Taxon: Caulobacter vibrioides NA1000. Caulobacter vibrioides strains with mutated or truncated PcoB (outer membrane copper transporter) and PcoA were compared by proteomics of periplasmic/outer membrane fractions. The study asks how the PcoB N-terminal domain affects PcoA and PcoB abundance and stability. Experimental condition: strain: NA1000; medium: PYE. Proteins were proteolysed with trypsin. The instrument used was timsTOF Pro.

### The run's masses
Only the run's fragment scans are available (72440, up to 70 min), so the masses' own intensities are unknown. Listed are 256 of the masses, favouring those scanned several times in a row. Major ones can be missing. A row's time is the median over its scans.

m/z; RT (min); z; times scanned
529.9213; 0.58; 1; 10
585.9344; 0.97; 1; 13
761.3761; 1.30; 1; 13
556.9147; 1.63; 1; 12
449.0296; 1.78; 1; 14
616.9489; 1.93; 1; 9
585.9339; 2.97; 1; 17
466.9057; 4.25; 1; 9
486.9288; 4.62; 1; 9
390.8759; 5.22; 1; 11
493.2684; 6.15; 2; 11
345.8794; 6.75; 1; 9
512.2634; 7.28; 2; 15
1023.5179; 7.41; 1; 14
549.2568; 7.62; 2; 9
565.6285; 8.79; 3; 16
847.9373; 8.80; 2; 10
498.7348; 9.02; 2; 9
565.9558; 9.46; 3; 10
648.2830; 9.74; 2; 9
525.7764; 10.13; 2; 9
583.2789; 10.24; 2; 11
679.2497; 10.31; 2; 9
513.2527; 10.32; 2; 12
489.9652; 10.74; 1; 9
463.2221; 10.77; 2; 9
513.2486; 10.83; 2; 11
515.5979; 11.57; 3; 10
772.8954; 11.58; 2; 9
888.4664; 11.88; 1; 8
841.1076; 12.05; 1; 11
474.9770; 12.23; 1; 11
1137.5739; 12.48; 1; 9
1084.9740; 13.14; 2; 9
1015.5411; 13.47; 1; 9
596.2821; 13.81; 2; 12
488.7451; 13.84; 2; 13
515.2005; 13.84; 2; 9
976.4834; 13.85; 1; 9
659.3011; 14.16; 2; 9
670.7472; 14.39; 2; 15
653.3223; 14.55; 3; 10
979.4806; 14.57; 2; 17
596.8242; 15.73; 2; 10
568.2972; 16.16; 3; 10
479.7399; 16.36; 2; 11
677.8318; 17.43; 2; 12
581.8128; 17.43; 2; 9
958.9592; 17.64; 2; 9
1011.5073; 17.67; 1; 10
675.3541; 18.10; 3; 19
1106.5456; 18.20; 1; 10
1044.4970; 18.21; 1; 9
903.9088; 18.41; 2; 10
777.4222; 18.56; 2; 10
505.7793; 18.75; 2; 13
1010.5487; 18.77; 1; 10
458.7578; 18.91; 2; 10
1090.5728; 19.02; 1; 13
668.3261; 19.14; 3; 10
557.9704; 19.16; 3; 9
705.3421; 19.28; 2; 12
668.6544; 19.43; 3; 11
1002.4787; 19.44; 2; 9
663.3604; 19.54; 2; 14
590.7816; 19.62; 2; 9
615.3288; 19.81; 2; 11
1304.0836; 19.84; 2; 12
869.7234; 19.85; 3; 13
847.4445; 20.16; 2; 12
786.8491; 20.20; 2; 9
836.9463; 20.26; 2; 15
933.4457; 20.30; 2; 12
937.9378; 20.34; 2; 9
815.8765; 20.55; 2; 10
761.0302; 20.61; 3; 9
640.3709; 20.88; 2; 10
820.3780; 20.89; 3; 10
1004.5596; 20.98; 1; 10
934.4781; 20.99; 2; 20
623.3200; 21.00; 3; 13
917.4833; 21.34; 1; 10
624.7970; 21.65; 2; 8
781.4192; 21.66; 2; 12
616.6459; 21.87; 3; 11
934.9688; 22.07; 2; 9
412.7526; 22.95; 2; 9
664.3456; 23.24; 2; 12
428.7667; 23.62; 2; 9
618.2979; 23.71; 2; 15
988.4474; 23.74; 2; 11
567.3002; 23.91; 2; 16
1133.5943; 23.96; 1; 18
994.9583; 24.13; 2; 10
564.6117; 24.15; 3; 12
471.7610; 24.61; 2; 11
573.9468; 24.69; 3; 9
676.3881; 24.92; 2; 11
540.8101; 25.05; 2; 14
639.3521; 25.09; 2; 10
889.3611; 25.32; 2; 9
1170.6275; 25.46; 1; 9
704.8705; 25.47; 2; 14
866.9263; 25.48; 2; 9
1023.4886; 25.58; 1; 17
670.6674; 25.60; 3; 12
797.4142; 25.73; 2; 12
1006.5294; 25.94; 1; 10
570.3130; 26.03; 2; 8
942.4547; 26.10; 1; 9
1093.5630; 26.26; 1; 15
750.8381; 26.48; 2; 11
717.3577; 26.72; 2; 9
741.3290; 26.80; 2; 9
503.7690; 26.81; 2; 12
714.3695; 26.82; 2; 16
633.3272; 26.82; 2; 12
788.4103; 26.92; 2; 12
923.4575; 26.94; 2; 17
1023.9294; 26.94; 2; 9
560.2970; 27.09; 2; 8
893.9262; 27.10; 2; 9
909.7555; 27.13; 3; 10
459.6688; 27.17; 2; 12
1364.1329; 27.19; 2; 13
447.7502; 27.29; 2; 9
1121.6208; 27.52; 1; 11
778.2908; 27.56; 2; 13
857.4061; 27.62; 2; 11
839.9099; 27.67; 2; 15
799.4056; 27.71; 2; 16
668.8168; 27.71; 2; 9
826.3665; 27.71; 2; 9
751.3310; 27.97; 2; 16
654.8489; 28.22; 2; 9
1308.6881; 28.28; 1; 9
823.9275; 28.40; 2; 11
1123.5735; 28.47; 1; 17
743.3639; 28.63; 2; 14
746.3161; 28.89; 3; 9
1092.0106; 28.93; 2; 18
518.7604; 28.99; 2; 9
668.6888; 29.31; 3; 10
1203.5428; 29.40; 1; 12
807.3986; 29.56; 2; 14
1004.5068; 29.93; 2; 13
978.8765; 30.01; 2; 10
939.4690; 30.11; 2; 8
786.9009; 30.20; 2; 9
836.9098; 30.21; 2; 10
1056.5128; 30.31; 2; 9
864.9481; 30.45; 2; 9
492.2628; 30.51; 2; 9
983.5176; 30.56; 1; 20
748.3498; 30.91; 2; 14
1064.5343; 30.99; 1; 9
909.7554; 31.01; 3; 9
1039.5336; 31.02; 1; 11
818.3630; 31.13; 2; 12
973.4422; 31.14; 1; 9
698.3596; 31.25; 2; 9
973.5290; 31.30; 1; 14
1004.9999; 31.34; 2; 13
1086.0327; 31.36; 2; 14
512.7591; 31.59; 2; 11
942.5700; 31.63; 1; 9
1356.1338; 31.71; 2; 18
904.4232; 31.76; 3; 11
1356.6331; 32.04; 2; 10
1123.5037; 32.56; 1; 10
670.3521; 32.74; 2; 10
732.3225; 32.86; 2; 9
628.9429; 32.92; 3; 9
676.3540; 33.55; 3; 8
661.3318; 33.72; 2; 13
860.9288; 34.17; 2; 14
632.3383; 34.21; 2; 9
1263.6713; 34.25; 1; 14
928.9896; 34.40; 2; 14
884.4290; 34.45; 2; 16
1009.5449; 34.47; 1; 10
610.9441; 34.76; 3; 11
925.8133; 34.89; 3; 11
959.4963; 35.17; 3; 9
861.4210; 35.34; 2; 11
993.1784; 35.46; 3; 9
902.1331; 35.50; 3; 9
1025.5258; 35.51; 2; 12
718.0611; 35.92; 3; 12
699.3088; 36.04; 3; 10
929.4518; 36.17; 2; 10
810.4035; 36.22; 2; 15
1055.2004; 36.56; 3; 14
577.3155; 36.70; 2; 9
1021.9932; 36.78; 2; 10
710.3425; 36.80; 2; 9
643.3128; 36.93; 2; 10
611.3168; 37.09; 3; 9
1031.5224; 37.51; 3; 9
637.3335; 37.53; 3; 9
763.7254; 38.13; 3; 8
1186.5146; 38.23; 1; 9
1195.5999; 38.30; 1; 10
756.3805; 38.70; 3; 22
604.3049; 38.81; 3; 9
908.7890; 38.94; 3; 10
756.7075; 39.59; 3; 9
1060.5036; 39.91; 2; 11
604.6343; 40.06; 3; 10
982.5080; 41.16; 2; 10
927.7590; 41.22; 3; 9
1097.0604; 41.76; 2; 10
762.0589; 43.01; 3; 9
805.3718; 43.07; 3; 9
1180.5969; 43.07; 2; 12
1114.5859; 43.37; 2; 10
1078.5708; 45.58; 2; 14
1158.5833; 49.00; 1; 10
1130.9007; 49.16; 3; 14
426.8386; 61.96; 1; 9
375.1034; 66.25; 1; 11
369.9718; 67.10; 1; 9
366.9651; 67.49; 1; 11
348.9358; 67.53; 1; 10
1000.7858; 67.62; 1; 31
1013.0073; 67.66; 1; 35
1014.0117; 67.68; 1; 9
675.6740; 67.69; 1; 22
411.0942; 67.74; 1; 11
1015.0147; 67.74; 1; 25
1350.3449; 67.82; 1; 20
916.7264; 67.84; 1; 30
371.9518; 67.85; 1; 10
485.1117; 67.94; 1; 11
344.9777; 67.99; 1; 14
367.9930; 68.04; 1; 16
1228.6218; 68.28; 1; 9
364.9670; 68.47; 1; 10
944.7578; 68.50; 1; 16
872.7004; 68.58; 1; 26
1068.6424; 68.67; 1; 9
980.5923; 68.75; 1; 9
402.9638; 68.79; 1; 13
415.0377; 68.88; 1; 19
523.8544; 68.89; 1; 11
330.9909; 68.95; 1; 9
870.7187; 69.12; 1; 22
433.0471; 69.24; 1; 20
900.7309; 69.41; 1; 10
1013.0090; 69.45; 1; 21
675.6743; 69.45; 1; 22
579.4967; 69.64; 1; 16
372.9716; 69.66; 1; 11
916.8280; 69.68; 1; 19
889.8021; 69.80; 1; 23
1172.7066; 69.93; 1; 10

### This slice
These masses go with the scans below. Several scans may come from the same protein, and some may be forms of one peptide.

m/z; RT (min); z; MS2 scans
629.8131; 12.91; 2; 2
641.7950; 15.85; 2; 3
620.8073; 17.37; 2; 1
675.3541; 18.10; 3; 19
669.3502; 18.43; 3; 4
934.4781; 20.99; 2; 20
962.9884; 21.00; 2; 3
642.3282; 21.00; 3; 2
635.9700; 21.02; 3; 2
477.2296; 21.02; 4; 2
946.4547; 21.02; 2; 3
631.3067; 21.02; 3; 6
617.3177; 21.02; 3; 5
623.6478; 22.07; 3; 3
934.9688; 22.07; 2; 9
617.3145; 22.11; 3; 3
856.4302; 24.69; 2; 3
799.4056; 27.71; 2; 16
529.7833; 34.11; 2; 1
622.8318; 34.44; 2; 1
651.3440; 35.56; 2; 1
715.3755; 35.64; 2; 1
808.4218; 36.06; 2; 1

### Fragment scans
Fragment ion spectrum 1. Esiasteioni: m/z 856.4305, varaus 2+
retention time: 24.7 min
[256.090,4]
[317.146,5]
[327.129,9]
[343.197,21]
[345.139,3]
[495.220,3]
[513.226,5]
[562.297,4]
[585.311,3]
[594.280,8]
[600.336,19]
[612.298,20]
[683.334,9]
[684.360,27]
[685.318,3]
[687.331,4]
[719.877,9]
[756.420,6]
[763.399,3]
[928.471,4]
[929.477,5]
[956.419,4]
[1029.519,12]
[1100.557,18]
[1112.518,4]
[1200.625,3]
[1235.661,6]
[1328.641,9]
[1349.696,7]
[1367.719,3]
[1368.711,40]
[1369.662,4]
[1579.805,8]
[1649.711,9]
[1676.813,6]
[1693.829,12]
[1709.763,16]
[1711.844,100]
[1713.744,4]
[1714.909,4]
Assignments:
ion	m/z
b3-H2O+	256.090
a4+	317.146
b4-H2O+	327.129
y3+	343.197
b4+	345.139
b6-H2O+	495.220
b6+	513.226
b7-H2O+	594.280
y5+	600.336
b7+	612.298
b8+	683.334
y14++	684.360
y15++	719.877
y7+	756.420
y16++	763.399
y9+	928.471
b11+	956.419
y10+	1029.519
y11+	1100.557
b13+	1112.518
y14-H2O+	1349.696
y14+	1367.719
b15+	1369.662
b17+	1579.805
p+	1711.844
Top hit: GESAPAVATGDGVKEPLN (very strong)
From: Outer membrane protein (CCNA_03609, A0A0H3CCM9)

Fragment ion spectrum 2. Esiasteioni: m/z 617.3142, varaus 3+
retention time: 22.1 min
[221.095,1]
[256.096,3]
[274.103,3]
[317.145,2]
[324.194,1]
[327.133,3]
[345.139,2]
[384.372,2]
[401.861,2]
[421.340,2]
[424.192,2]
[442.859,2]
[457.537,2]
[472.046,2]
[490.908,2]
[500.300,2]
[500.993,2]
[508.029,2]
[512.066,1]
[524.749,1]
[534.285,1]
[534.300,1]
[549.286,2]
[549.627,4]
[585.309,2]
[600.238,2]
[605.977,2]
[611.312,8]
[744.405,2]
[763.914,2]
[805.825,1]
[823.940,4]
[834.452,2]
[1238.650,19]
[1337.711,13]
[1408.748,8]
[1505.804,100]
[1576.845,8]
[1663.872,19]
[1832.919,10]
Assignments:
ion	m/z
b3+	274.103
a4+	317.145
b4-H2O+	327.133
b4+	345.139
p-H2O+++	611.312
y15-H2O++	744.405
y12+	1238.650
y13+	1337.711
y14+	1408.748
y15+	1505.804
y16+	1576.845
y17+	1663.872
Top hit: GESAPAVAT(-h2o)GDGVKEPLNR (very weak); GESAPAVATGD(-h2o)GVKEPLNR (very weak)
From: Outer membrane protein (CCNA_03609, A0A0H3CCM9), if the peptide is right

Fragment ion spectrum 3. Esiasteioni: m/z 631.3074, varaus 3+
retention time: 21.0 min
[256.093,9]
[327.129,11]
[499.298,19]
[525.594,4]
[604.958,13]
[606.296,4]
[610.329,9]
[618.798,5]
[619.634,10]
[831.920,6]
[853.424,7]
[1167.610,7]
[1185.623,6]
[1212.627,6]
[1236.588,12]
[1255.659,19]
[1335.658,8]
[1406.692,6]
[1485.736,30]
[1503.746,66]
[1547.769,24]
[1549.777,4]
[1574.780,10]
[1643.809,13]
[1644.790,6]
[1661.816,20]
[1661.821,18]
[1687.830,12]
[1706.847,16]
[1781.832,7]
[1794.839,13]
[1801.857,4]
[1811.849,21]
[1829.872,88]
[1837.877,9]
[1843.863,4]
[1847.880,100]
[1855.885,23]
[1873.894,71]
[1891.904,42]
Assignments:
ion	m/z
b3-H2O+	256.093
b4-H2O+	327.129
y4+	499.298
y17++	853.424
y15+	1547.769
y17-H2O+	1687.830
p+	1891.904
Top hit: GESAPAVATGDGVKEPLNR with an aluminium ion in place of three protons (+23.958 Da); the site is not settled (weak)
From: Outer membrane protein (CCNA_03609, A0A0H3CCM9), if the peptide is right

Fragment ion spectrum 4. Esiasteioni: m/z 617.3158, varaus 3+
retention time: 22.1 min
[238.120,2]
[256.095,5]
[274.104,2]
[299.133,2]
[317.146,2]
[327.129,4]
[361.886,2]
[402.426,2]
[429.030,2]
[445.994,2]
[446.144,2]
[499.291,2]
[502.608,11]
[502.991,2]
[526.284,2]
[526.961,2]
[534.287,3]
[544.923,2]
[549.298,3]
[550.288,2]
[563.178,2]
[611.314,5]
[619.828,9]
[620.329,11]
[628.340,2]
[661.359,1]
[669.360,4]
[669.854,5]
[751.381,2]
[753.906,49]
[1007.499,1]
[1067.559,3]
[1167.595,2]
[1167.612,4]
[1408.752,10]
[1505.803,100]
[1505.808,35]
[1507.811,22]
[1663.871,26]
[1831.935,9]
Assignments:
ion	m/z
b3-H2O+	256.095
b3+	274.104
b4-H2O+	327.129
y4+	499.291
y16+++	526.284
p-H2O+++	611.314
y12++	619.828
y12++ 13C	620.329
y5+	628.340
y13++	669.360
y10-NH3+	1067.559
y11+	1167.612
y14+	1408.752
y15+	1505.808
y17+	1663.871
Top hit: GESAPAVAT(-h2o)GDGVKEPLNR (weak); GESAPAVATGD(-h2o)GVKEPLNR (very weak)
From: Outer membrane protein (CCNA_03609, A0A0H3CCM9)

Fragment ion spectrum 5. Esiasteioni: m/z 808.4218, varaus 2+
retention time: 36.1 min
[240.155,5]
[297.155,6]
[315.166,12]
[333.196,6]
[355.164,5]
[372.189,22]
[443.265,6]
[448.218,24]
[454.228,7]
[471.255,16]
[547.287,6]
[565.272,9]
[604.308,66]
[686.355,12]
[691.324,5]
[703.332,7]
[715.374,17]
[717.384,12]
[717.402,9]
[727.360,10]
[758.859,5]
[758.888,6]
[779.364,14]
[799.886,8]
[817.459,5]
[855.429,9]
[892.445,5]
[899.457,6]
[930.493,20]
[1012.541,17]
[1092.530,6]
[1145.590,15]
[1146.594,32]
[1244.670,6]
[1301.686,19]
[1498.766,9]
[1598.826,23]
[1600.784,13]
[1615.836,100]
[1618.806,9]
Assignments:
ion	m/z
b3-H2O+	297.155
b3+	315.166
y2+	333.196
b4-NH3+	355.164
b4+	372.189
y3+	448.218
b5-NH3+	454.228
b5+	471.255
y4+	547.287
y5+	604.308
b7+	686.355
y13++	715.374
y6+	717.384
y14++	758.888
b9+	899.457
y8+	930.493
b10+	1012.541
y10+	1145.590
y11+	1244.670
y12+	1301.686
y14-H2O+	1498.766
p+	1615.836
Top hit: VSQGVSQNVLGVDWK (very strong)
From: Outer membrane protein (CCNA_03609, A0A0H3CCM9)

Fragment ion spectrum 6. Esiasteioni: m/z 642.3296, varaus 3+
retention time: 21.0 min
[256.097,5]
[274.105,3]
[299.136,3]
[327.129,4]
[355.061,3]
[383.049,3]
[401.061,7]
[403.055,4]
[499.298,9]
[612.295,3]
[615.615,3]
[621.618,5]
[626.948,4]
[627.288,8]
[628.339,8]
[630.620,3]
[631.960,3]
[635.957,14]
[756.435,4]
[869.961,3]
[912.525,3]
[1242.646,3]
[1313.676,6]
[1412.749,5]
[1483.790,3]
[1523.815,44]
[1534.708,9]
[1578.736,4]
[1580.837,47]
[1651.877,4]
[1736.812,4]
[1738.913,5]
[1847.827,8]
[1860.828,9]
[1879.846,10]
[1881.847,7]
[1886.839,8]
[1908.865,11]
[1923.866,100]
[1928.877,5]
Assignments:
ion	m/z
b3-H2O+	256.097
b3+	274.105
b4-H2O+	327.129
y4+	499.298
b7+	612.295
y5+	628.339
y17++	869.961
y7+	912.525
y11+	1242.646
y12+	1313.676
y13+	1412.749
y14+	1483.790
y15+	1580.837
y16+	1651.877
y17+	1738.913
Top hit: GESAPAVATGDGVK(cam)EPLNR (weak); GESAPAVATGD(cam)GVKEPLNR (very weak)
From: Outer membrane protein (CCNA_03609, A0A0H3CCM9), if the peptide is right

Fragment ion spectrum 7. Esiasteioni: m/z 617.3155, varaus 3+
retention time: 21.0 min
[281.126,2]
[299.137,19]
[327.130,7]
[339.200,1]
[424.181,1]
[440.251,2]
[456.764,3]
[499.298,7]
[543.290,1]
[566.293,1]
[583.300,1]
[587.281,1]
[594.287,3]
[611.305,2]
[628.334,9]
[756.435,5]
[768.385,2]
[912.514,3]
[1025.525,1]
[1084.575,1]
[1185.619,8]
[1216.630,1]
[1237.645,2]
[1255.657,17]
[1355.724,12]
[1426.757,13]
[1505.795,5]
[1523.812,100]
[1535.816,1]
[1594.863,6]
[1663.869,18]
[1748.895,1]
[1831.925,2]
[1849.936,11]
Assignments:
ion	m/z
a4+	299.137
b4+	327.130
internal APAV	339.200
b5+	424.181
internal PAVAT	440.251
y8++	456.764
y4+	499.298
a7+	566.293
b7+	594.287
p-H2O+++	611.305
y5+	628.334
y6+	756.435
y8+	912.514
y10+	1084.575
y11+	1185.619
y13+	1355.724
y14+	1426.757
y15-H2O+	1505.795
y15+	1523.812
y16+	1594.863
y17+	1663.869
p+	1849.936
Top hit: GES(-h2o)APAVATGDGVKEPLNR (weak); GE(-h2o)SAPAVATGDGVKEPLNR (very weak)
From: Outer membrane protein (CCNA_03609, A0A0H3CCM9)

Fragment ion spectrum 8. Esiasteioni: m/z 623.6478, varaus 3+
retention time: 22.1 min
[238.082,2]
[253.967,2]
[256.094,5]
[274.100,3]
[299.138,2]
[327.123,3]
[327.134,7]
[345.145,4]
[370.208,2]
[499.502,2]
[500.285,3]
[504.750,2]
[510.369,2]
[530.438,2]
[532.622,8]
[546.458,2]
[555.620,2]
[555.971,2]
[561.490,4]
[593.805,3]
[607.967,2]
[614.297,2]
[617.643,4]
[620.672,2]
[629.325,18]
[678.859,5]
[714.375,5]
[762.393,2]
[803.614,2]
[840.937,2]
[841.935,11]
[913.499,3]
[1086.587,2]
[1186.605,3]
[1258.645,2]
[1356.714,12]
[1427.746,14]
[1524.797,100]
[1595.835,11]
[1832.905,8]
Against scan 1, the neutral mass is about 157.08 Da heavier. The peaks in common include scan 1's b4+. Moved by the same mass, divided by the ion's charge: that scan's y7+ to 913.499 (y8+ here), y10+ to 1186.605 (y11+ here), y14+ to 1524.797 (y15+ here), y16++ to 841.935 (y17++ here).
Assignments:
ion	m/z
b3-H2O+	256.094
b3+	274.100
b4-H2O+	327.134
b4+	345.145
y6-H2O++	370.208
y4+	500.285
y11++	593.805
p-H2O+++	617.643
y5+	629.325
y13++	678.859
y14++	714.375
y17++	841.935
y8+	913.499
y11+	1186.605
y13+	1356.714
y14+	1427.746
y15+	1524.797
y16+	1595.835
Top hit: GESAPAVATGDGVKEPLN(deam)R (strong)
From: Outer membrane protein (CCNA_03609, A0A0H3CCM9)

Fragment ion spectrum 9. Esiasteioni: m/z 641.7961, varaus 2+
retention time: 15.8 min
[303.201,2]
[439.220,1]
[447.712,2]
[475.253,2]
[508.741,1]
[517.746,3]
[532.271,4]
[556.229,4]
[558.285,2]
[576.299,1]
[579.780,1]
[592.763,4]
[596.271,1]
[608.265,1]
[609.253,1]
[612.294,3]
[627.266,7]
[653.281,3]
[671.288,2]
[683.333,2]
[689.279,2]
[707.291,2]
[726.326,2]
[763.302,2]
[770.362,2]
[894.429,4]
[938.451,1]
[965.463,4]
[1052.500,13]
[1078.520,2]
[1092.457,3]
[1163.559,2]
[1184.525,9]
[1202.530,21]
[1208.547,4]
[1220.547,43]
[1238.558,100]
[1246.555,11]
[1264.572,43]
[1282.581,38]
Assignments: nothing assigned
Top hit: unidentified

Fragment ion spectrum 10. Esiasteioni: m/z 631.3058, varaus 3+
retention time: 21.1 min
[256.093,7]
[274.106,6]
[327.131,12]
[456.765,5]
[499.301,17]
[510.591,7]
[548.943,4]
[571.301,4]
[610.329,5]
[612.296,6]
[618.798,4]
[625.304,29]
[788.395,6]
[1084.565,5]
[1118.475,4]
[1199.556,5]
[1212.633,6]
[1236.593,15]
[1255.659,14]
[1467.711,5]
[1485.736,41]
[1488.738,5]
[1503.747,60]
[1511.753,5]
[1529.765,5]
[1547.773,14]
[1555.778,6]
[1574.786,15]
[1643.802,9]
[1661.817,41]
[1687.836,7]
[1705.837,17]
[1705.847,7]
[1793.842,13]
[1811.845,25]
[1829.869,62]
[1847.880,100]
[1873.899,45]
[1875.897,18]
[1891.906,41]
Assignments:
ion	m/z
b3-H2O+	256.093
b3+	274.106
b4-H2O+	327.131
y8++	456.765
y4+	499.301
y5-H2O+	610.329
b7+	612.296
p-H2O+++	625.304
b13-H2O+	1118.475
y15-H2O+	1529.765
y15+	1547.773
y17-H2O+	1687.836
y17+	1705.847
p+	1891.906
Top hit: GESAPAVATGDGVKEPLNR, carrying an aluminium ion in place of three protons (+23.958 Da) at an undetermined site (weak)
From: Outer membrane protein (CCNA_03609, A0A0H3CCM9), if the peptide is right

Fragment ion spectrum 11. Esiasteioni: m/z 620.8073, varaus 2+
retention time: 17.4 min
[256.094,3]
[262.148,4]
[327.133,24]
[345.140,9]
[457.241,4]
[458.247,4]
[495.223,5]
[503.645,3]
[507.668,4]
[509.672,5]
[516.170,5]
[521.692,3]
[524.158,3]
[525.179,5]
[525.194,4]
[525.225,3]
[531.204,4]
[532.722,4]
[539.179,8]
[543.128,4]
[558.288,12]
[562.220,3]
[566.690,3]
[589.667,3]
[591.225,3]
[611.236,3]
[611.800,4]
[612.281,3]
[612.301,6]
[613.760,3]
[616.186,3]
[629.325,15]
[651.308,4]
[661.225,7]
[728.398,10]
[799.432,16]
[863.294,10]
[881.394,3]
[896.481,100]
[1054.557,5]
Compared with scan 1, the neutral mass is about 471.25 Da lighter. The peaks in common include that scan's b4+ and b7+. Moved by the same mass: that scan's y11+ to 629.325 (y7+ here), y14+ to 896.481 (y10+ here).
Assignments:
ion	m/z
b3-H2O+	256.094
b4-H2O+	327.133
b4+	345.140
y5+	457.241
b6-H2O+	495.223
y6+	558.288
b7+	612.301
y7+	629.325
y8+	728.398
y9+	799.432
y10+	896.481
y12+	1054.557
Top hit: GESAPAVATGD(-h2o)GVK (moderate); GESAPAVAT(-h2o)GDGVK (very weak)
From: Outer membrane protein (CCNA_03609, A0A0H3CCM9)

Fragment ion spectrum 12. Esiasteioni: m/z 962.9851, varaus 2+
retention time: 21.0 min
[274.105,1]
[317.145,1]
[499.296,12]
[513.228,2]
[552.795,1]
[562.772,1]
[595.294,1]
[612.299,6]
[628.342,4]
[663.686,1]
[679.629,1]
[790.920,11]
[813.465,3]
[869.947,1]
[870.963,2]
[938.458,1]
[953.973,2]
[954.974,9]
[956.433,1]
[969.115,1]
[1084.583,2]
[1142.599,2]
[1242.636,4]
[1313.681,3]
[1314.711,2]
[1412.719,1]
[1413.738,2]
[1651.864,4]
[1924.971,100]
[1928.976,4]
Relative to scan 8, the neutral mass is about 56.03 Da heavier. Shared peaks include scan 8's b3+. Moved by the same mass, divided by the ion's charge: that scan's y11+ to 1242.636, y16+ to 1651.864, y17++ to 869.947.
Assignments:
ion	m/z
b3+	274.105
y4+	499.296
b6+	513.228
b7+	612.299
y5+	628.342
y15++	790.920
y6+	813.465
y17++	869.947
p-H2O++	953.973
b11+	956.433
y9+	1084.583
y11+	1242.636
y12+	1313.681
y16+	1651.864
p+	1924.971
Top hit: GESAPAVATGDGVK(cam)EPLNR (moderate)
From: Outer membrane protein (CCNA_03609, A0A0H3CCM9), if the peptide is right

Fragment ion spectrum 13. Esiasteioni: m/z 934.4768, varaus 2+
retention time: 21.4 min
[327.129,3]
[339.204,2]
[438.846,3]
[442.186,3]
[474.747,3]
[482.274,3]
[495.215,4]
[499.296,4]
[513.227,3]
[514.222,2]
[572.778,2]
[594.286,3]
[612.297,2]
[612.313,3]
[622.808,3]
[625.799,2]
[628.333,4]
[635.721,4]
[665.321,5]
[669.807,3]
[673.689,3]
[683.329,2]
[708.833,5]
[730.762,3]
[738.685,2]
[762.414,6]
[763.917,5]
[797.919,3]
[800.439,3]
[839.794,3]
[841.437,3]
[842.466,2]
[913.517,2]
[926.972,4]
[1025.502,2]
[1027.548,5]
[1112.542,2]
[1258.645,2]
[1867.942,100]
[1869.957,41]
Relative to scan 8, the neutral mass is about 0.98 Da lighter. Shifted by that mass, divided by the ion's charge: scan 8's y4+ to 499.296, y5+ to 628.333, y17++ to 841.437.
Assignments:
ion	m/z
b4-H2O+	327.129
b5+	442.186
y4-NH3+	482.274
b6-H2O+	495.215
y4+	499.296
b6+	513.227
b7-H2O+	594.286
b7+	612.297
y5+	628.333
b8-H2O+	665.321
b8+	683.329
y15++	762.414
y16++	797.919
y17++	841.437
y9+	1027.548
b13+	1112.542
p+	1867.942
Top hit: GESAPAVATGDGVKEPLNR (very strong)
From: Outer membrane protein (CCNA_03609, A0A0H3CCM9)

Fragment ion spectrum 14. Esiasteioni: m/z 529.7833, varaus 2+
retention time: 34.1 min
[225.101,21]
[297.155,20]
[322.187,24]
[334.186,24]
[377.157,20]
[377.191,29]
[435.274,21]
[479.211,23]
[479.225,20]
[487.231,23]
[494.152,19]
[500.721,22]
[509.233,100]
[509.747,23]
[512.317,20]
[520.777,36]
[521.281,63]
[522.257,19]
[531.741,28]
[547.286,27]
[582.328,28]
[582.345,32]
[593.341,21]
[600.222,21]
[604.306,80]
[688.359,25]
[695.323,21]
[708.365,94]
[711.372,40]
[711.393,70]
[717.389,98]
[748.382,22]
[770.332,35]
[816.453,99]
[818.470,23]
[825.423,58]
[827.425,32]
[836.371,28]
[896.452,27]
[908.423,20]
Relative to scan 5, this peptide measures about 557.28 Da lighter. The peaks in common include scan 5's y4+, y5+ and y6+.
Assignments:
ion	m/z
b2-H2O+	225.101
p-H2O++	520.777
p-NH3++	521.281
y4+	547.286
b6-H2O+	593.341
y5+	604.306
b7-H2O+	708.365
y6+	717.389
y7+	816.453
Top hit: QNVLGVDWK (very strong)
From: Outer membrane protein (CCNA_03609, A0A0H3CCM9)

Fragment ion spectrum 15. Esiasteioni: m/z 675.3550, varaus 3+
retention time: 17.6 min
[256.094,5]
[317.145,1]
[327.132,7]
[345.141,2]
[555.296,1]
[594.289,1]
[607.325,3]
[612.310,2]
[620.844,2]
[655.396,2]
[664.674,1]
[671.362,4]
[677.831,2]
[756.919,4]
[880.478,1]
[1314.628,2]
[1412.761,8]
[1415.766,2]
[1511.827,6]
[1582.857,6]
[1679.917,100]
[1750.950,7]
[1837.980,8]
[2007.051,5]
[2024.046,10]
Compared with scan 1, this peptide measures about 312.20 Da heavier. Recurring here: that scan's b4+ and b7+. Moved by the same mass: that scan's y3+ to 655.396 (y5+ here), y11+ to 1412.761 (y13+ here), y14+ to 1679.917 (y16+ here).
Assignments:
ion	m/z
b3-H2O+	256.094
a4+	317.145
b4-H2O+	327.132
b4+	345.141
b7-H2O+	594.289
b7+	612.310
y11++	620.844
y5+	655.396
y12++	671.362
y13+	1412.761
y14+	1511.827
y15+	1582.857
y16+	1679.917
y17+	1750.950
y18+	1837.980
p+	2024.046
Top hit: GESAPAVATGDGVKEPLNRR (strong)
From: Outer membrane protein (CCNA_03609, A0A0H3CCM9)

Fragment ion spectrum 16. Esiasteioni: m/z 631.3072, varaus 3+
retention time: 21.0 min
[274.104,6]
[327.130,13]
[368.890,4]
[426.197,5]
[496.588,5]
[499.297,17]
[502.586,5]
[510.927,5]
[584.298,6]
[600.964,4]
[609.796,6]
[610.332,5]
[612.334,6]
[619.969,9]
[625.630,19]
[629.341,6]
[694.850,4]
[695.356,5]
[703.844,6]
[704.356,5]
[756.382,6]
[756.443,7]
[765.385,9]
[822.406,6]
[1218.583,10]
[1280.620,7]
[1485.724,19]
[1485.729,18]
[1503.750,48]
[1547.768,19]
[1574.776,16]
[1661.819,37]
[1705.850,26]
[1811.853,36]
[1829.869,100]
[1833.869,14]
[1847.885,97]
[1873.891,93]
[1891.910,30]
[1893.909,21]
Assignments:
ion	m/z
b3+	274.104
b4-H2O+	327.130
y4+	499.297
y5-H2O+	610.332
p-NH3+++	625.630
y6+	756.443
y15-H2O++	765.385
y12+	1280.620
y15+	1547.768
y17+	1705.850
p+	1891.910
Top hit: GESAPAVATGDGVKEPLNR plus an aluminium ion in place of three protons (+23.958 Da), site not determined (weak)
From: Outer membrane protein (CCNA_03609, A0A0H3CCM9), if the peptide is right

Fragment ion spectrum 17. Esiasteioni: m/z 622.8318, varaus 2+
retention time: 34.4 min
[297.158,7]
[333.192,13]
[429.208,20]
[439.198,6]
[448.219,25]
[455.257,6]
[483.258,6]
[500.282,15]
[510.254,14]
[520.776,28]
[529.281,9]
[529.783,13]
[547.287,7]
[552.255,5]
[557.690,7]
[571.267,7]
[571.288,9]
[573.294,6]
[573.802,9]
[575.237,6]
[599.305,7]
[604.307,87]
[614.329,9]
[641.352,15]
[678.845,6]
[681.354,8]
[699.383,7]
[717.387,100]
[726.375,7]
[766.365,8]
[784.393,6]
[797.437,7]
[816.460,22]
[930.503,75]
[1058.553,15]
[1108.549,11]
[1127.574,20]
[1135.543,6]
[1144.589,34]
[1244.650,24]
Relative to scan 14, the neutral mass is about 186.10 Da heavier. Recurring here: that scan's y4+, y5+, y6+ and y7+.
Assignments:
ion	m/z
b3-H2O+	297.158
y2+	333.192
b4+	429.208
y3+	448.219
internal QNVL	455.257
y9-H2O++	520.776
y4-H2O+	529.281
y9++	529.783
y4+	547.287
y10++	573.294
y5+	604.307
b6+	641.352
b7-NH3+	681.354
y6-H2O+	699.383
y6+	717.387
y7+	816.460
y8+	930.503
y9+	1058.553
y10-H2O+	1127.574
Top hit: VSQNVLGVDWK (very strong)
From: Outer membrane protein (CCNA_03609, A0A0H3CCM9)

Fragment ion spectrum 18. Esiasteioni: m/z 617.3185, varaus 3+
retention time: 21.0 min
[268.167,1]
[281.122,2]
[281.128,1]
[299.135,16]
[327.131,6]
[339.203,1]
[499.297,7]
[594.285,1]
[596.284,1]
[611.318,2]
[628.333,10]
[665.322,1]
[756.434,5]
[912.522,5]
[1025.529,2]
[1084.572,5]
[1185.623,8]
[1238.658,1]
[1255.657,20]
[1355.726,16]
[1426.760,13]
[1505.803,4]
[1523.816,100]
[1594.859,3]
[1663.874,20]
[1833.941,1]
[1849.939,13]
Against scan 13, this peptide measures about 18.01 Da lighter. The peaks in common include scan 13's y4+ and y5+. Shifted by that mass: that scan's b7+ to 594.285, b8+ to 665.322.
Assignments:
ion	m/z
internal PAV	268.167
a4+	299.135
b4+	327.131
internal APAV	339.203
y4+	499.297
b7+	594.285
p-H2O+++	611.318
y5+	628.333
b8+	665.322
y6+	756.434
y8+	912.522
y10+	1084.572
y11+	1185.623
y12-H2O+	1238.658
y13+	1355.726
y14+	1426.760
y15-H2O+	1505.803
y15+	1523.816
y16+	1594.859
y17+	1663.874
p+	1849.939
Top hit: GES(-h2o)APAVATGDGVKEPLNR (weak); GE(-h2o)SAPAVATGDGVKEPLNR (very weak)
From: Outer membrane protein (CCNA_03609, A0A0H3CCM9)

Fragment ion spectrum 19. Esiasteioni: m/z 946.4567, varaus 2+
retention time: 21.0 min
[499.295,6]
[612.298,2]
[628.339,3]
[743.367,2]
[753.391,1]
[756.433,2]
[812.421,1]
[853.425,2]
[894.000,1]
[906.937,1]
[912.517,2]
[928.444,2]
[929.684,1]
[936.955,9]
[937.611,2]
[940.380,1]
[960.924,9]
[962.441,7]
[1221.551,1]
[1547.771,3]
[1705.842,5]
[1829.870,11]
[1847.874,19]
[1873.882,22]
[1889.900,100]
Assignments:
ion	m/z
y4+	499.295
b7+	612.298
y5+	628.339
y6+	756.433
y17++	853.425
y8+	912.517
y15+	1547.771
y17+	1705.842
Top hit: GESAPAVATGDGVKEPLNR and an aluminium ion in place of three protons (+23.958 Da), position not fixed by the fragments (weak)
From: Outer membrane protein (CCNA_03609, A0A0H3CCM9), if the peptide is right

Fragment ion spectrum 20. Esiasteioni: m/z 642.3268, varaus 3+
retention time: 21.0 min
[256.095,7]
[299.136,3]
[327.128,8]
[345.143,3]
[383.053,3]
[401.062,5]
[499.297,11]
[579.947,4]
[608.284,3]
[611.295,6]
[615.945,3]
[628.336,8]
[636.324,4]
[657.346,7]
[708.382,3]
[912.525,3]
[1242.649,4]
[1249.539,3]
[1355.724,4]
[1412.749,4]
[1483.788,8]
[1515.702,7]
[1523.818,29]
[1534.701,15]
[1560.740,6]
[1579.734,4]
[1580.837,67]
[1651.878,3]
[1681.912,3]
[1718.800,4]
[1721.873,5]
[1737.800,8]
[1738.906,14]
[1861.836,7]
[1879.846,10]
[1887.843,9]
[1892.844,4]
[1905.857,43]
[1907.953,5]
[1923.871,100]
Relative to scan 8, this peptide measures about 56.04 Da heavier. Shared peaks include scan 8's b4+. Moved by the same mass: scan 8's y11+ to 1242.649, y13+ to 1412.749, y14+ to 1483.788, y15+ to 1580.837, y16+ to 1651.878.
Assignments:
ion	m/z
b3-H2O+	256.095
b4-H2O+	327.128
b4+	345.143
y4+	499.297
y5+	628.336
p-H2O+++	636.324
y12++	657.346
y7+	912.525
y11+	1242.649
y13+	1412.749
y14+	1483.788
y15+	1580.837
y16+	1651.878
y17-NH3+	1721.873
y17+	1738.906
Top hit: GESAPAVATGDGVK(cam)EPLNR (moderate)
From: Outer membrane protein (CCNA_03609, A0A0H3CCM9), if the peptide is right

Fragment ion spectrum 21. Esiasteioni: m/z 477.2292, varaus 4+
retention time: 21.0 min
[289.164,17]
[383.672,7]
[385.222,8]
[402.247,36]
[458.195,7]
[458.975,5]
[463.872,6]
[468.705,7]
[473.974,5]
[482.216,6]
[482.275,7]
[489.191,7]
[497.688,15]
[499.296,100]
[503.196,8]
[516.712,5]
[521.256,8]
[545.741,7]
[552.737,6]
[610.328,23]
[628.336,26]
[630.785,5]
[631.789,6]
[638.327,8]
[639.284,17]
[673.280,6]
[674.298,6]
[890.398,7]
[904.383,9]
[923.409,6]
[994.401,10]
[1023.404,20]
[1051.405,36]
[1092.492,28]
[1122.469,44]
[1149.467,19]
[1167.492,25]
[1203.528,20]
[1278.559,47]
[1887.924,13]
Assignments:
ion	m/z
y2+	289.164
y3-NH3+	385.222
y3+	402.247
y4-NH3+	482.275
y4+	499.296
y5-H2O+	610.328
y5+	628.336
b14-H2O++	630.785
b11+	994.401
a12+	1023.404
b12+	1051.405
b14+	1278.559
Top hit: GESAPAVATGDGVKEPLNR plus a potassium ion in place of a proton (+37.956 Da), site not determined (weak)
From: Outer membrane protein (CCNA_03609, A0A0H3CCM9), if the peptide is right

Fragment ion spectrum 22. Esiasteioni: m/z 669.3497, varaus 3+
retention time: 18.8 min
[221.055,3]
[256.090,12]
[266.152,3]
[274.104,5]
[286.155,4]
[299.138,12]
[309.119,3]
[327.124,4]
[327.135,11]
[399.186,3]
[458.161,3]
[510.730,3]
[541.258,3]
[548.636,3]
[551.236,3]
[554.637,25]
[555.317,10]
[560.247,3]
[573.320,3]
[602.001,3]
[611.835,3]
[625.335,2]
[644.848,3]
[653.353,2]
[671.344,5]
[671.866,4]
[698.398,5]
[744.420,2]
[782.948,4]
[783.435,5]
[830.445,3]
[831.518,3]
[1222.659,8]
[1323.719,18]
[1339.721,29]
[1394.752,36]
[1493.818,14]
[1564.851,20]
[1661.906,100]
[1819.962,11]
Assignments:
ion	m/z
b3-H2O+	256.090
b3+	274.104
b4-H2O+	327.135
y11++	611.835
y12-H2O++	653.353
y11+	1222.659
y12+	1323.719
y13+	1394.752
y14+	1493.818
y15+	1564.851
y16+	1661.906
y18+	1819.962
Top hit: GESAPAVATGD(-h2o)GVKEPLNRR (very weak); GESAPAVATGDGVKE(-h2o)PLNRR (very weak)
From: Outer membrane protein (CCNA_03609, A0A0H3CCM9), if the peptide is right

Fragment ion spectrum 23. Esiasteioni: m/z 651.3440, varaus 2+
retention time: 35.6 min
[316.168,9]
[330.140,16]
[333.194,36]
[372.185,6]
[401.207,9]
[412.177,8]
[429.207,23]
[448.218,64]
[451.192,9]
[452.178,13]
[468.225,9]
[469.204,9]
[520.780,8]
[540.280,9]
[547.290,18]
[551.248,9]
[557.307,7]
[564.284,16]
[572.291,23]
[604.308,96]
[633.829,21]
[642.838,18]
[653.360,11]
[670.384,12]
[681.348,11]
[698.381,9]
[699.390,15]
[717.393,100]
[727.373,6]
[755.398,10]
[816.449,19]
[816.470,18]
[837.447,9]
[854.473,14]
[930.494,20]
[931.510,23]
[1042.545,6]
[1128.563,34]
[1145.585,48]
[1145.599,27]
Against scan 17, this peptide measures about 57.02 Da heavier. Recurring here: that scan's y2+, y3+, y4+, y5+, y6+, y7+ and y8+. Moved by the same mass: scan 17's b6+ to 698.381 (b7+ here).
Assignments:
ion	m/z
y2-NH3+	316.168
internal SQN	330.140
y2+	333.194
b4+	372.185
internal VSQN	429.207
y3+	448.218
b5-H2O+	468.225
b5-NH3+	469.204
y9-H2O++	520.780
y4+	547.290
y5+	604.308
p-NH3++	642.838
a7+	670.384
b7-NH3+	681.348
b7+	698.381
y6-H2O+	699.390
y6+	717.393
b8+	755.398
y7+	816.470
b9-NH3+	837.447
b9+	854.473
y8+	930.494
y10-NH3+	1128.563
y10+	1145.599
Top hit: GVSQNVLGVDWK (very strong)
From: Outer membrane protein (CCNA_03609, A0A0H3CCM9)

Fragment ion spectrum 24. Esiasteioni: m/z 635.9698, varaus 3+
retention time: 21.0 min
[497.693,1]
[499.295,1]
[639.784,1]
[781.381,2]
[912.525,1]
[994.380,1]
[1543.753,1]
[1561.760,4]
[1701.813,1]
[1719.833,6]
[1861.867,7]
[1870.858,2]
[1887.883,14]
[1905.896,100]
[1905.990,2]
Assignments:
ion	m/z
y4+	499.295
b14++	639.784
y15++	781.381
y8+	912.525
b11+	994.380
y15-H2O+	1543.753
y15+	1561.760
y17-H2O+	1701.813
y17+	1719.833
p+	1905.896
Top hit: GESAPAVATGDGVKEPLNR and a calcium ion in place of two protons (+37.947 Da), position not fixed by the fragments (weak)
From: Outer membrane protein (CCNA_03609, A0A0H3CCM9), if the peptide is right

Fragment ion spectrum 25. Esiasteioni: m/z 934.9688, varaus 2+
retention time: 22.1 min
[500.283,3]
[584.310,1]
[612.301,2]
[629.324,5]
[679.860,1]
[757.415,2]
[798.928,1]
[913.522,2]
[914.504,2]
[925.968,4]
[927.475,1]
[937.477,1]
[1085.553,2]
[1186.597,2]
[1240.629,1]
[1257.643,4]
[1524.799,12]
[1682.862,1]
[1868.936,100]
Same neutral mass as scan 8, at another charge and at about the same time. Recurring here: scan 8's y4+, y5+, y11+ and y15+.
Assignments:
ion	m/z
y4+	500.283
b7+	612.301
y5+	629.324
y6+	757.415
y8+	913.522
p-H2O++	925.968
y10+	1085.553
y11+	1186.597
b14+	1240.629
y12+	1257.643
y15+	1524.799
y17+	1682.862
p+	1868.936
Top hit: GESAPAVATGDGVKEPLN(deam)R (strong)
From: Outer membrane protein (CCNA_03609, A0A0H3CCM9)

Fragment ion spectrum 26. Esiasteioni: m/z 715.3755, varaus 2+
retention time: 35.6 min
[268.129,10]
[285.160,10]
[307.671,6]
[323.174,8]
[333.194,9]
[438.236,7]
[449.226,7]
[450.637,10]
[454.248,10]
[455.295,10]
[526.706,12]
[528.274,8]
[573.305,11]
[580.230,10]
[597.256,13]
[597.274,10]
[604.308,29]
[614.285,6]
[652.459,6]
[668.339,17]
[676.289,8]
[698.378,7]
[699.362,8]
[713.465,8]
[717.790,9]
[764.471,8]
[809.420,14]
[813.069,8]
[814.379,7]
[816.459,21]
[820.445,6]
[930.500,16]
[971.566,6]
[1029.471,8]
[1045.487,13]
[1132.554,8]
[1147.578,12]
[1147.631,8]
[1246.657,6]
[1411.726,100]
Compared with scan 23, this peptide measures about 128.06 Da heavier. Recurring here: that scan's y2+, y5+, y7+ and y8+.
Assignments:
ion	m/z
b3-NH3+	268.129
b3+	285.160
y2+	333.194
y10++	573.305
b6-NH3+	597.256
y5+	604.308
b6+	614.285
b8-NH3+	809.420
y7+	816.459
y8+	930.500
Top hit: QGVSQNVLGVDWK (strong)
From: Outer membrane protein (CCNA_03609, A0A0H3CCM9)

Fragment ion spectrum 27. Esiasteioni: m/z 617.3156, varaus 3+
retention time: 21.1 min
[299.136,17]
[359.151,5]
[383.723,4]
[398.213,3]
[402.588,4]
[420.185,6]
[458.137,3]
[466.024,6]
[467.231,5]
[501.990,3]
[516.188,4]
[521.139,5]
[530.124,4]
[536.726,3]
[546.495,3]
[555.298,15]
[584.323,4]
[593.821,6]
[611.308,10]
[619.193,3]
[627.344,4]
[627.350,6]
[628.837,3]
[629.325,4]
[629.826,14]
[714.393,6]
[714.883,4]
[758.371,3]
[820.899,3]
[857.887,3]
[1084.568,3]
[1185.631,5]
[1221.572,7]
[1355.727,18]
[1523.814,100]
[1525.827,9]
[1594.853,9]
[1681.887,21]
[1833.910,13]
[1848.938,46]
Assignments:
ion	m/z
y17+++	555.298
p-H2O+++	611.308
y12++	628.837
y10+	1084.568
y11+	1185.631
y13+	1355.727
y15+	1523.814
y16+	1594.853
Top hit: GES(-h2o)APAVATGDGVKEPLNR (very weak); GE(-h2o)SAPAVATGDGVKEPLNR (very weak)
From: Outer membrane protein (CCNA_03609, A0A0H3CCM9), if the peptide is right

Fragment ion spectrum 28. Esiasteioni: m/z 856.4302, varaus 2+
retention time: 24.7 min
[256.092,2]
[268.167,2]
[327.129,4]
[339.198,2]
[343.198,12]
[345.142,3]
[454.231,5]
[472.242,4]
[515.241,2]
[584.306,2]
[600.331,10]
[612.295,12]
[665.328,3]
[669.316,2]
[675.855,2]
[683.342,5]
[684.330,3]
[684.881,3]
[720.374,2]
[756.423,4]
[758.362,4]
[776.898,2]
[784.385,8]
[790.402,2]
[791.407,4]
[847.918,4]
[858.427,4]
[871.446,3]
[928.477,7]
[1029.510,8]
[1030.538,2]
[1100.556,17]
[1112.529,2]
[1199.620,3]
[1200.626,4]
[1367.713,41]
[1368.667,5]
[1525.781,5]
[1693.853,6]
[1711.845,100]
Same precursor as scan 1 and at about the same time. The peaks in common include scan 1's b13+, y3+, y5+, y7+, y9+, y10+, y11+ and y14+.
Assignments:
ion	m/z
b3-H2O+	256.092
internal PAV	268.167
b4-H2O+	327.129
y3+	343.198
b4+	345.142
y4-H2O+	454.231
y4+	472.242
a7+	584.306
y5+	600.331
b7+	612.295
b8-H2O+	665.328
y14-NH3++	675.855
b8+	683.342
y7+	756.423
b9+	784.385
b17++	790.402
p-NH3++	847.918
y8+	871.446
y9+	928.477
y10+	1029.510
y11+	1100.556
b13+	1112.529
y12+	1199.620
y12+ 13C	1200.626
y14+	1367.713
y16+	1525.781
p+	1711.845
Top hit: GESAPAVATGDGVKEPLN (very strong)
From: Outer membrane protein (CCNA_03609, A0A0H3CCM9)

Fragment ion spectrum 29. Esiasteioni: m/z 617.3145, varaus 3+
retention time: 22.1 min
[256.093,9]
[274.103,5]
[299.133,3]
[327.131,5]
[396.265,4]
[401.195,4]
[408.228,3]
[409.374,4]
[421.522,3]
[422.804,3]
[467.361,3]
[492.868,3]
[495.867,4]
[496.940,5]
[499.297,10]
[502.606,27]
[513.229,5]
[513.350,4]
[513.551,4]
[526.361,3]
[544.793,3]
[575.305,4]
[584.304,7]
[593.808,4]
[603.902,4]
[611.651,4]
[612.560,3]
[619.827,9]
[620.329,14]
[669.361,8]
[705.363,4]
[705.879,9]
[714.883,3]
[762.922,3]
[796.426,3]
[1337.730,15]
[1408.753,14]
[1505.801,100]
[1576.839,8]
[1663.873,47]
Assignments:
ion	m/z
b3-H2O+	256.093
b3+	274.103
b4-H2O+	327.131
y4+	499.297
b6+	513.229
y11-H2O++	575.305
y11++	584.304
y12++	619.827
y13++	669.361
y14+	1408.753
y15+	1505.801
y16+	1576.839
y17+	1663.873
Top hit: GESAPAVAT(-h2o)GDGVKEPLNR (very weak); GESAPAVATGD(-h2o)GVKEPLNR (very weak); GESAPAVATGDGVKE(-h2o)PLNR (very weak)
From: Outer membrane protein (CCNA_03609, A0A0H3CCM9), if the peptide is right

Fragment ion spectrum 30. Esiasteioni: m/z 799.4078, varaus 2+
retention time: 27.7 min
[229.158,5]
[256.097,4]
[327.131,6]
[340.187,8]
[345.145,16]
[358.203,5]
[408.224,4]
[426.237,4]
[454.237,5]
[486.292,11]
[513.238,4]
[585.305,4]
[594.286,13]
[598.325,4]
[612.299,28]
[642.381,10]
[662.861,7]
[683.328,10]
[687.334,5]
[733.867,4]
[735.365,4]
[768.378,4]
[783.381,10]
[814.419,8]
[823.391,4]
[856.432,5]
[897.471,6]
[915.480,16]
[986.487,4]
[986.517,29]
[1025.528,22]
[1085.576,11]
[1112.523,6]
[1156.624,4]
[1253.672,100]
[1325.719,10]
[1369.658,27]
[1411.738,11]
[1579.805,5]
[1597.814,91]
Relative to scan 28, the neutral mass is about 114.04 Da lighter. The peaks in common include scan 28's b4+, b7+, b8+ and b13+. Shifted by that mass: that scan's y3+ to 229.158 (y2+ here), y4+ to 358.203 (y3+ here), y5+ to 486.292 (y4+ here), y7+ to 642.381 (y6+ here), y10+ to 915.480 (y9+ here).
Assignments:
ion	m/z
y2+	229.158
b3-H2O+	256.097
b4-H2O+	327.131
y3-H2O+	340.187
b4+	345.145
y3+	358.203
y4+	486.292
b6+	513.238
b7-H2O+	594.286
b7+	612.299
y6+	642.381
y14++	662.861
b8+	683.328
b16++	733.867
b10-H2O+	823.391
y9-H2O+	897.471
y9+	915.480
y10+	986.517
y11+	1085.576
b13+	1112.523
y12+	1156.624
y13+	1253.672
b15+	1369.658
y15+	1411.738
p+	1597.814
Top hit: GESAPAVATGDGVKEPL (very strong)
From: Outer membrane protein (CCNA_03609, A0A0H3CCM9)

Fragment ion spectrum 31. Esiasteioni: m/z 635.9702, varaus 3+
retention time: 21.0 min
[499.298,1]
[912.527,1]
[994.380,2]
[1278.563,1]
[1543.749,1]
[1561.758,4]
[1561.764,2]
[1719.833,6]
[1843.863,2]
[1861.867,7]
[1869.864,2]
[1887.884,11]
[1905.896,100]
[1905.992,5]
Assignments:
ion	m/z
y4+	499.298
y8+	912.527
b11+	994.380
b14+	1278.563
y15-H2O+	1543.749
y15+	1561.764
y17+	1719.833
p+	1905.896
Top hit: GESAPAVATGDGVKEPLNR, carrying a calcium ion in place of two protons (+37.947 Da) at an undetermined site (weak)
From: Outer membrane protein (CCNA_03609, A0A0H3CCM9), if the peptide is right

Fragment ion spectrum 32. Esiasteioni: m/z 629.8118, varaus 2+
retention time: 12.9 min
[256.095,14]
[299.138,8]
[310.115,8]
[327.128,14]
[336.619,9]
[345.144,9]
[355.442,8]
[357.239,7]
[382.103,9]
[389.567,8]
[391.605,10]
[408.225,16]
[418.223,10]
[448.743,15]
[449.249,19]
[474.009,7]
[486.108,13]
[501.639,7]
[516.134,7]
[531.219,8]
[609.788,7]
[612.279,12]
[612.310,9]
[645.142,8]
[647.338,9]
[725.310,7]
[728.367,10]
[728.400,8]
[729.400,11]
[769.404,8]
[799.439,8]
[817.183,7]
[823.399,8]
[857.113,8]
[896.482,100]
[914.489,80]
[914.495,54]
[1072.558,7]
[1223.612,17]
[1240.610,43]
Compared with scan 30, this peptide measures about 339.19 Da lighter. Shared peaks include that scan's b4+ and b7+. Shifted by that mass: scan 30's y10+ to 647.338 (y7+ here), y13+ to 914.495 (y10+ here), y15+ to 1072.558 (y12+ here).
Assignments:
ion	m/z
b3-H2O+	256.095
b4-H2O+	327.128
b4+	345.144
y4+	418.223
y10-H2O++	448.743
b7+	612.310
y7+	647.338
y8-H2O+	728.400
y9-H2O+	799.439
b10-H2O+	823.399
y10-H2O+	896.482
y10+	914.495
y12+	1072.558
Top hit: GESAPAVATGDGVK (strong)
From: Outer membrane protein (CCNA_03609, A0A0H3CCM9)

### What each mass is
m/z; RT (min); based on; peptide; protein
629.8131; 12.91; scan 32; GESAPAVATGDGVK; Outer membrane protein (A0A0H3CCM9)
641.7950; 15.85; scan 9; not assigned; -
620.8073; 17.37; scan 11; GESAPAVATGD(-h2o)GVK (site uncertain); Outer membrane protein (A0A0H3CCM9)
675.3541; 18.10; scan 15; GESAPAVATGDGVKEPLNRR; Outer membrane protein (A0A0H3CCM9)
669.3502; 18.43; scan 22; GESAPAVATGD(-h2o)GVKEPLNRR (only a guess); Outer membrane protein (A0A0H3CCM9), if the peptide is right
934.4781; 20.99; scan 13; GESAPAVATGDGVKEPLNR; Outer membrane protein (A0A0H3CCM9)
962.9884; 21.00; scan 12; GESAPAVATGDGVK(cam)EPLNR (uncertain); Outer membrane protein (A0A0H3CCM9), if the peptide is right
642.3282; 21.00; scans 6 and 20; GESAPAVATGDGVK(cam)EPLNR (uncertain); Outer membrane protein (A0A0H3CCM9), if the peptide is right
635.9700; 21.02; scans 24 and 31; GESAPAVATGDGVKEPLNR plus a calcium ion in place of two protons (+37.947 Da), site not determined (only a guess); Outer membrane protein (A0A0H3CCM9), if the peptide is right
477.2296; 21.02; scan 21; GESAPAVATGDGVKEPLNR and a potassium ion in place of a proton (+37.956 Da), position not fixed by the fragments (only a guess); Outer membrane protein (A0A0H3CCM9), if the peptide is right
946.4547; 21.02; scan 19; GESAPAVATGDGVKEPLNR and an aluminium ion in place of three protons (+23.958 Da), position not fixed by the fragments (only a guess); Outer membrane protein (A0A0H3CCM9), if the peptide is right
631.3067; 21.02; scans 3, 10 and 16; GESAPAVATGDGVKEPLNR with an aluminium ion in place of three protons (+23.958 Da) (unlocalised) (only a guess); Outer membrane protein (A0A0H3CCM9), if the peptide is right
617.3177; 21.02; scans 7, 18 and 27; GES(-h2o)APAVATGDGVKEPLNR (site uncertain); Outer membrane protein (A0A0H3CCM9)
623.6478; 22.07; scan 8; GESAPAVATGDGVKEPLN(deam)R; Outer membrane protein (A0A0H3CCM9)
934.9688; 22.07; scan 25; GESAPAVATGDGVKEPLN(deam)R; Outer membrane protein (A0A0H3CCM9)
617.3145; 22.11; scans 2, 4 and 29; GESAPAVAT(-h2o)GDGVKEPLNR (site uncertain); Outer membrane protein (A0A0H3CCM9)
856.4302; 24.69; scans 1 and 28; GESAPAVATGDGVKEPLN; Outer membrane protein (A0A0H3CCM9)
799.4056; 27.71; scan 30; GESAPAVATGDGVKEPL; Outer membrane protein (A0A0H3CCM9)
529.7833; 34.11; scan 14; QNVLGVDWK; Outer membrane protein (A0A0H3CCM9)
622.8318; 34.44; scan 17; VSQNVLGVDWK; Outer membrane protein (A0A0H3CCM9)
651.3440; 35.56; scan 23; GVSQNVLGVDWK; Outer membrane protein (A0A0H3CCM9)
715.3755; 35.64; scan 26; QGVSQNVLGVDWK; Outer membrane protein (A0A0H3CCM9)
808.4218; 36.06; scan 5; VSQGVSQNVLGVDWK; Outer membrane protein (A0A0H3CCM9)

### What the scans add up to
- Scans 1, 4, 5, 7, 8, 11, 13, 14, 15, 17, 18, 23, 25, 26, 28, 30 and 32: 10 peptides of Outer membrane protein (CCNA_03609, A0A0H3CCM9). These scans cover residues 360-394 of its 401 residues. Scans 2, 3, 6, 10, 12, 16, 19, 20, 21, 22, 24, 27, 29 and 31 may belong here too.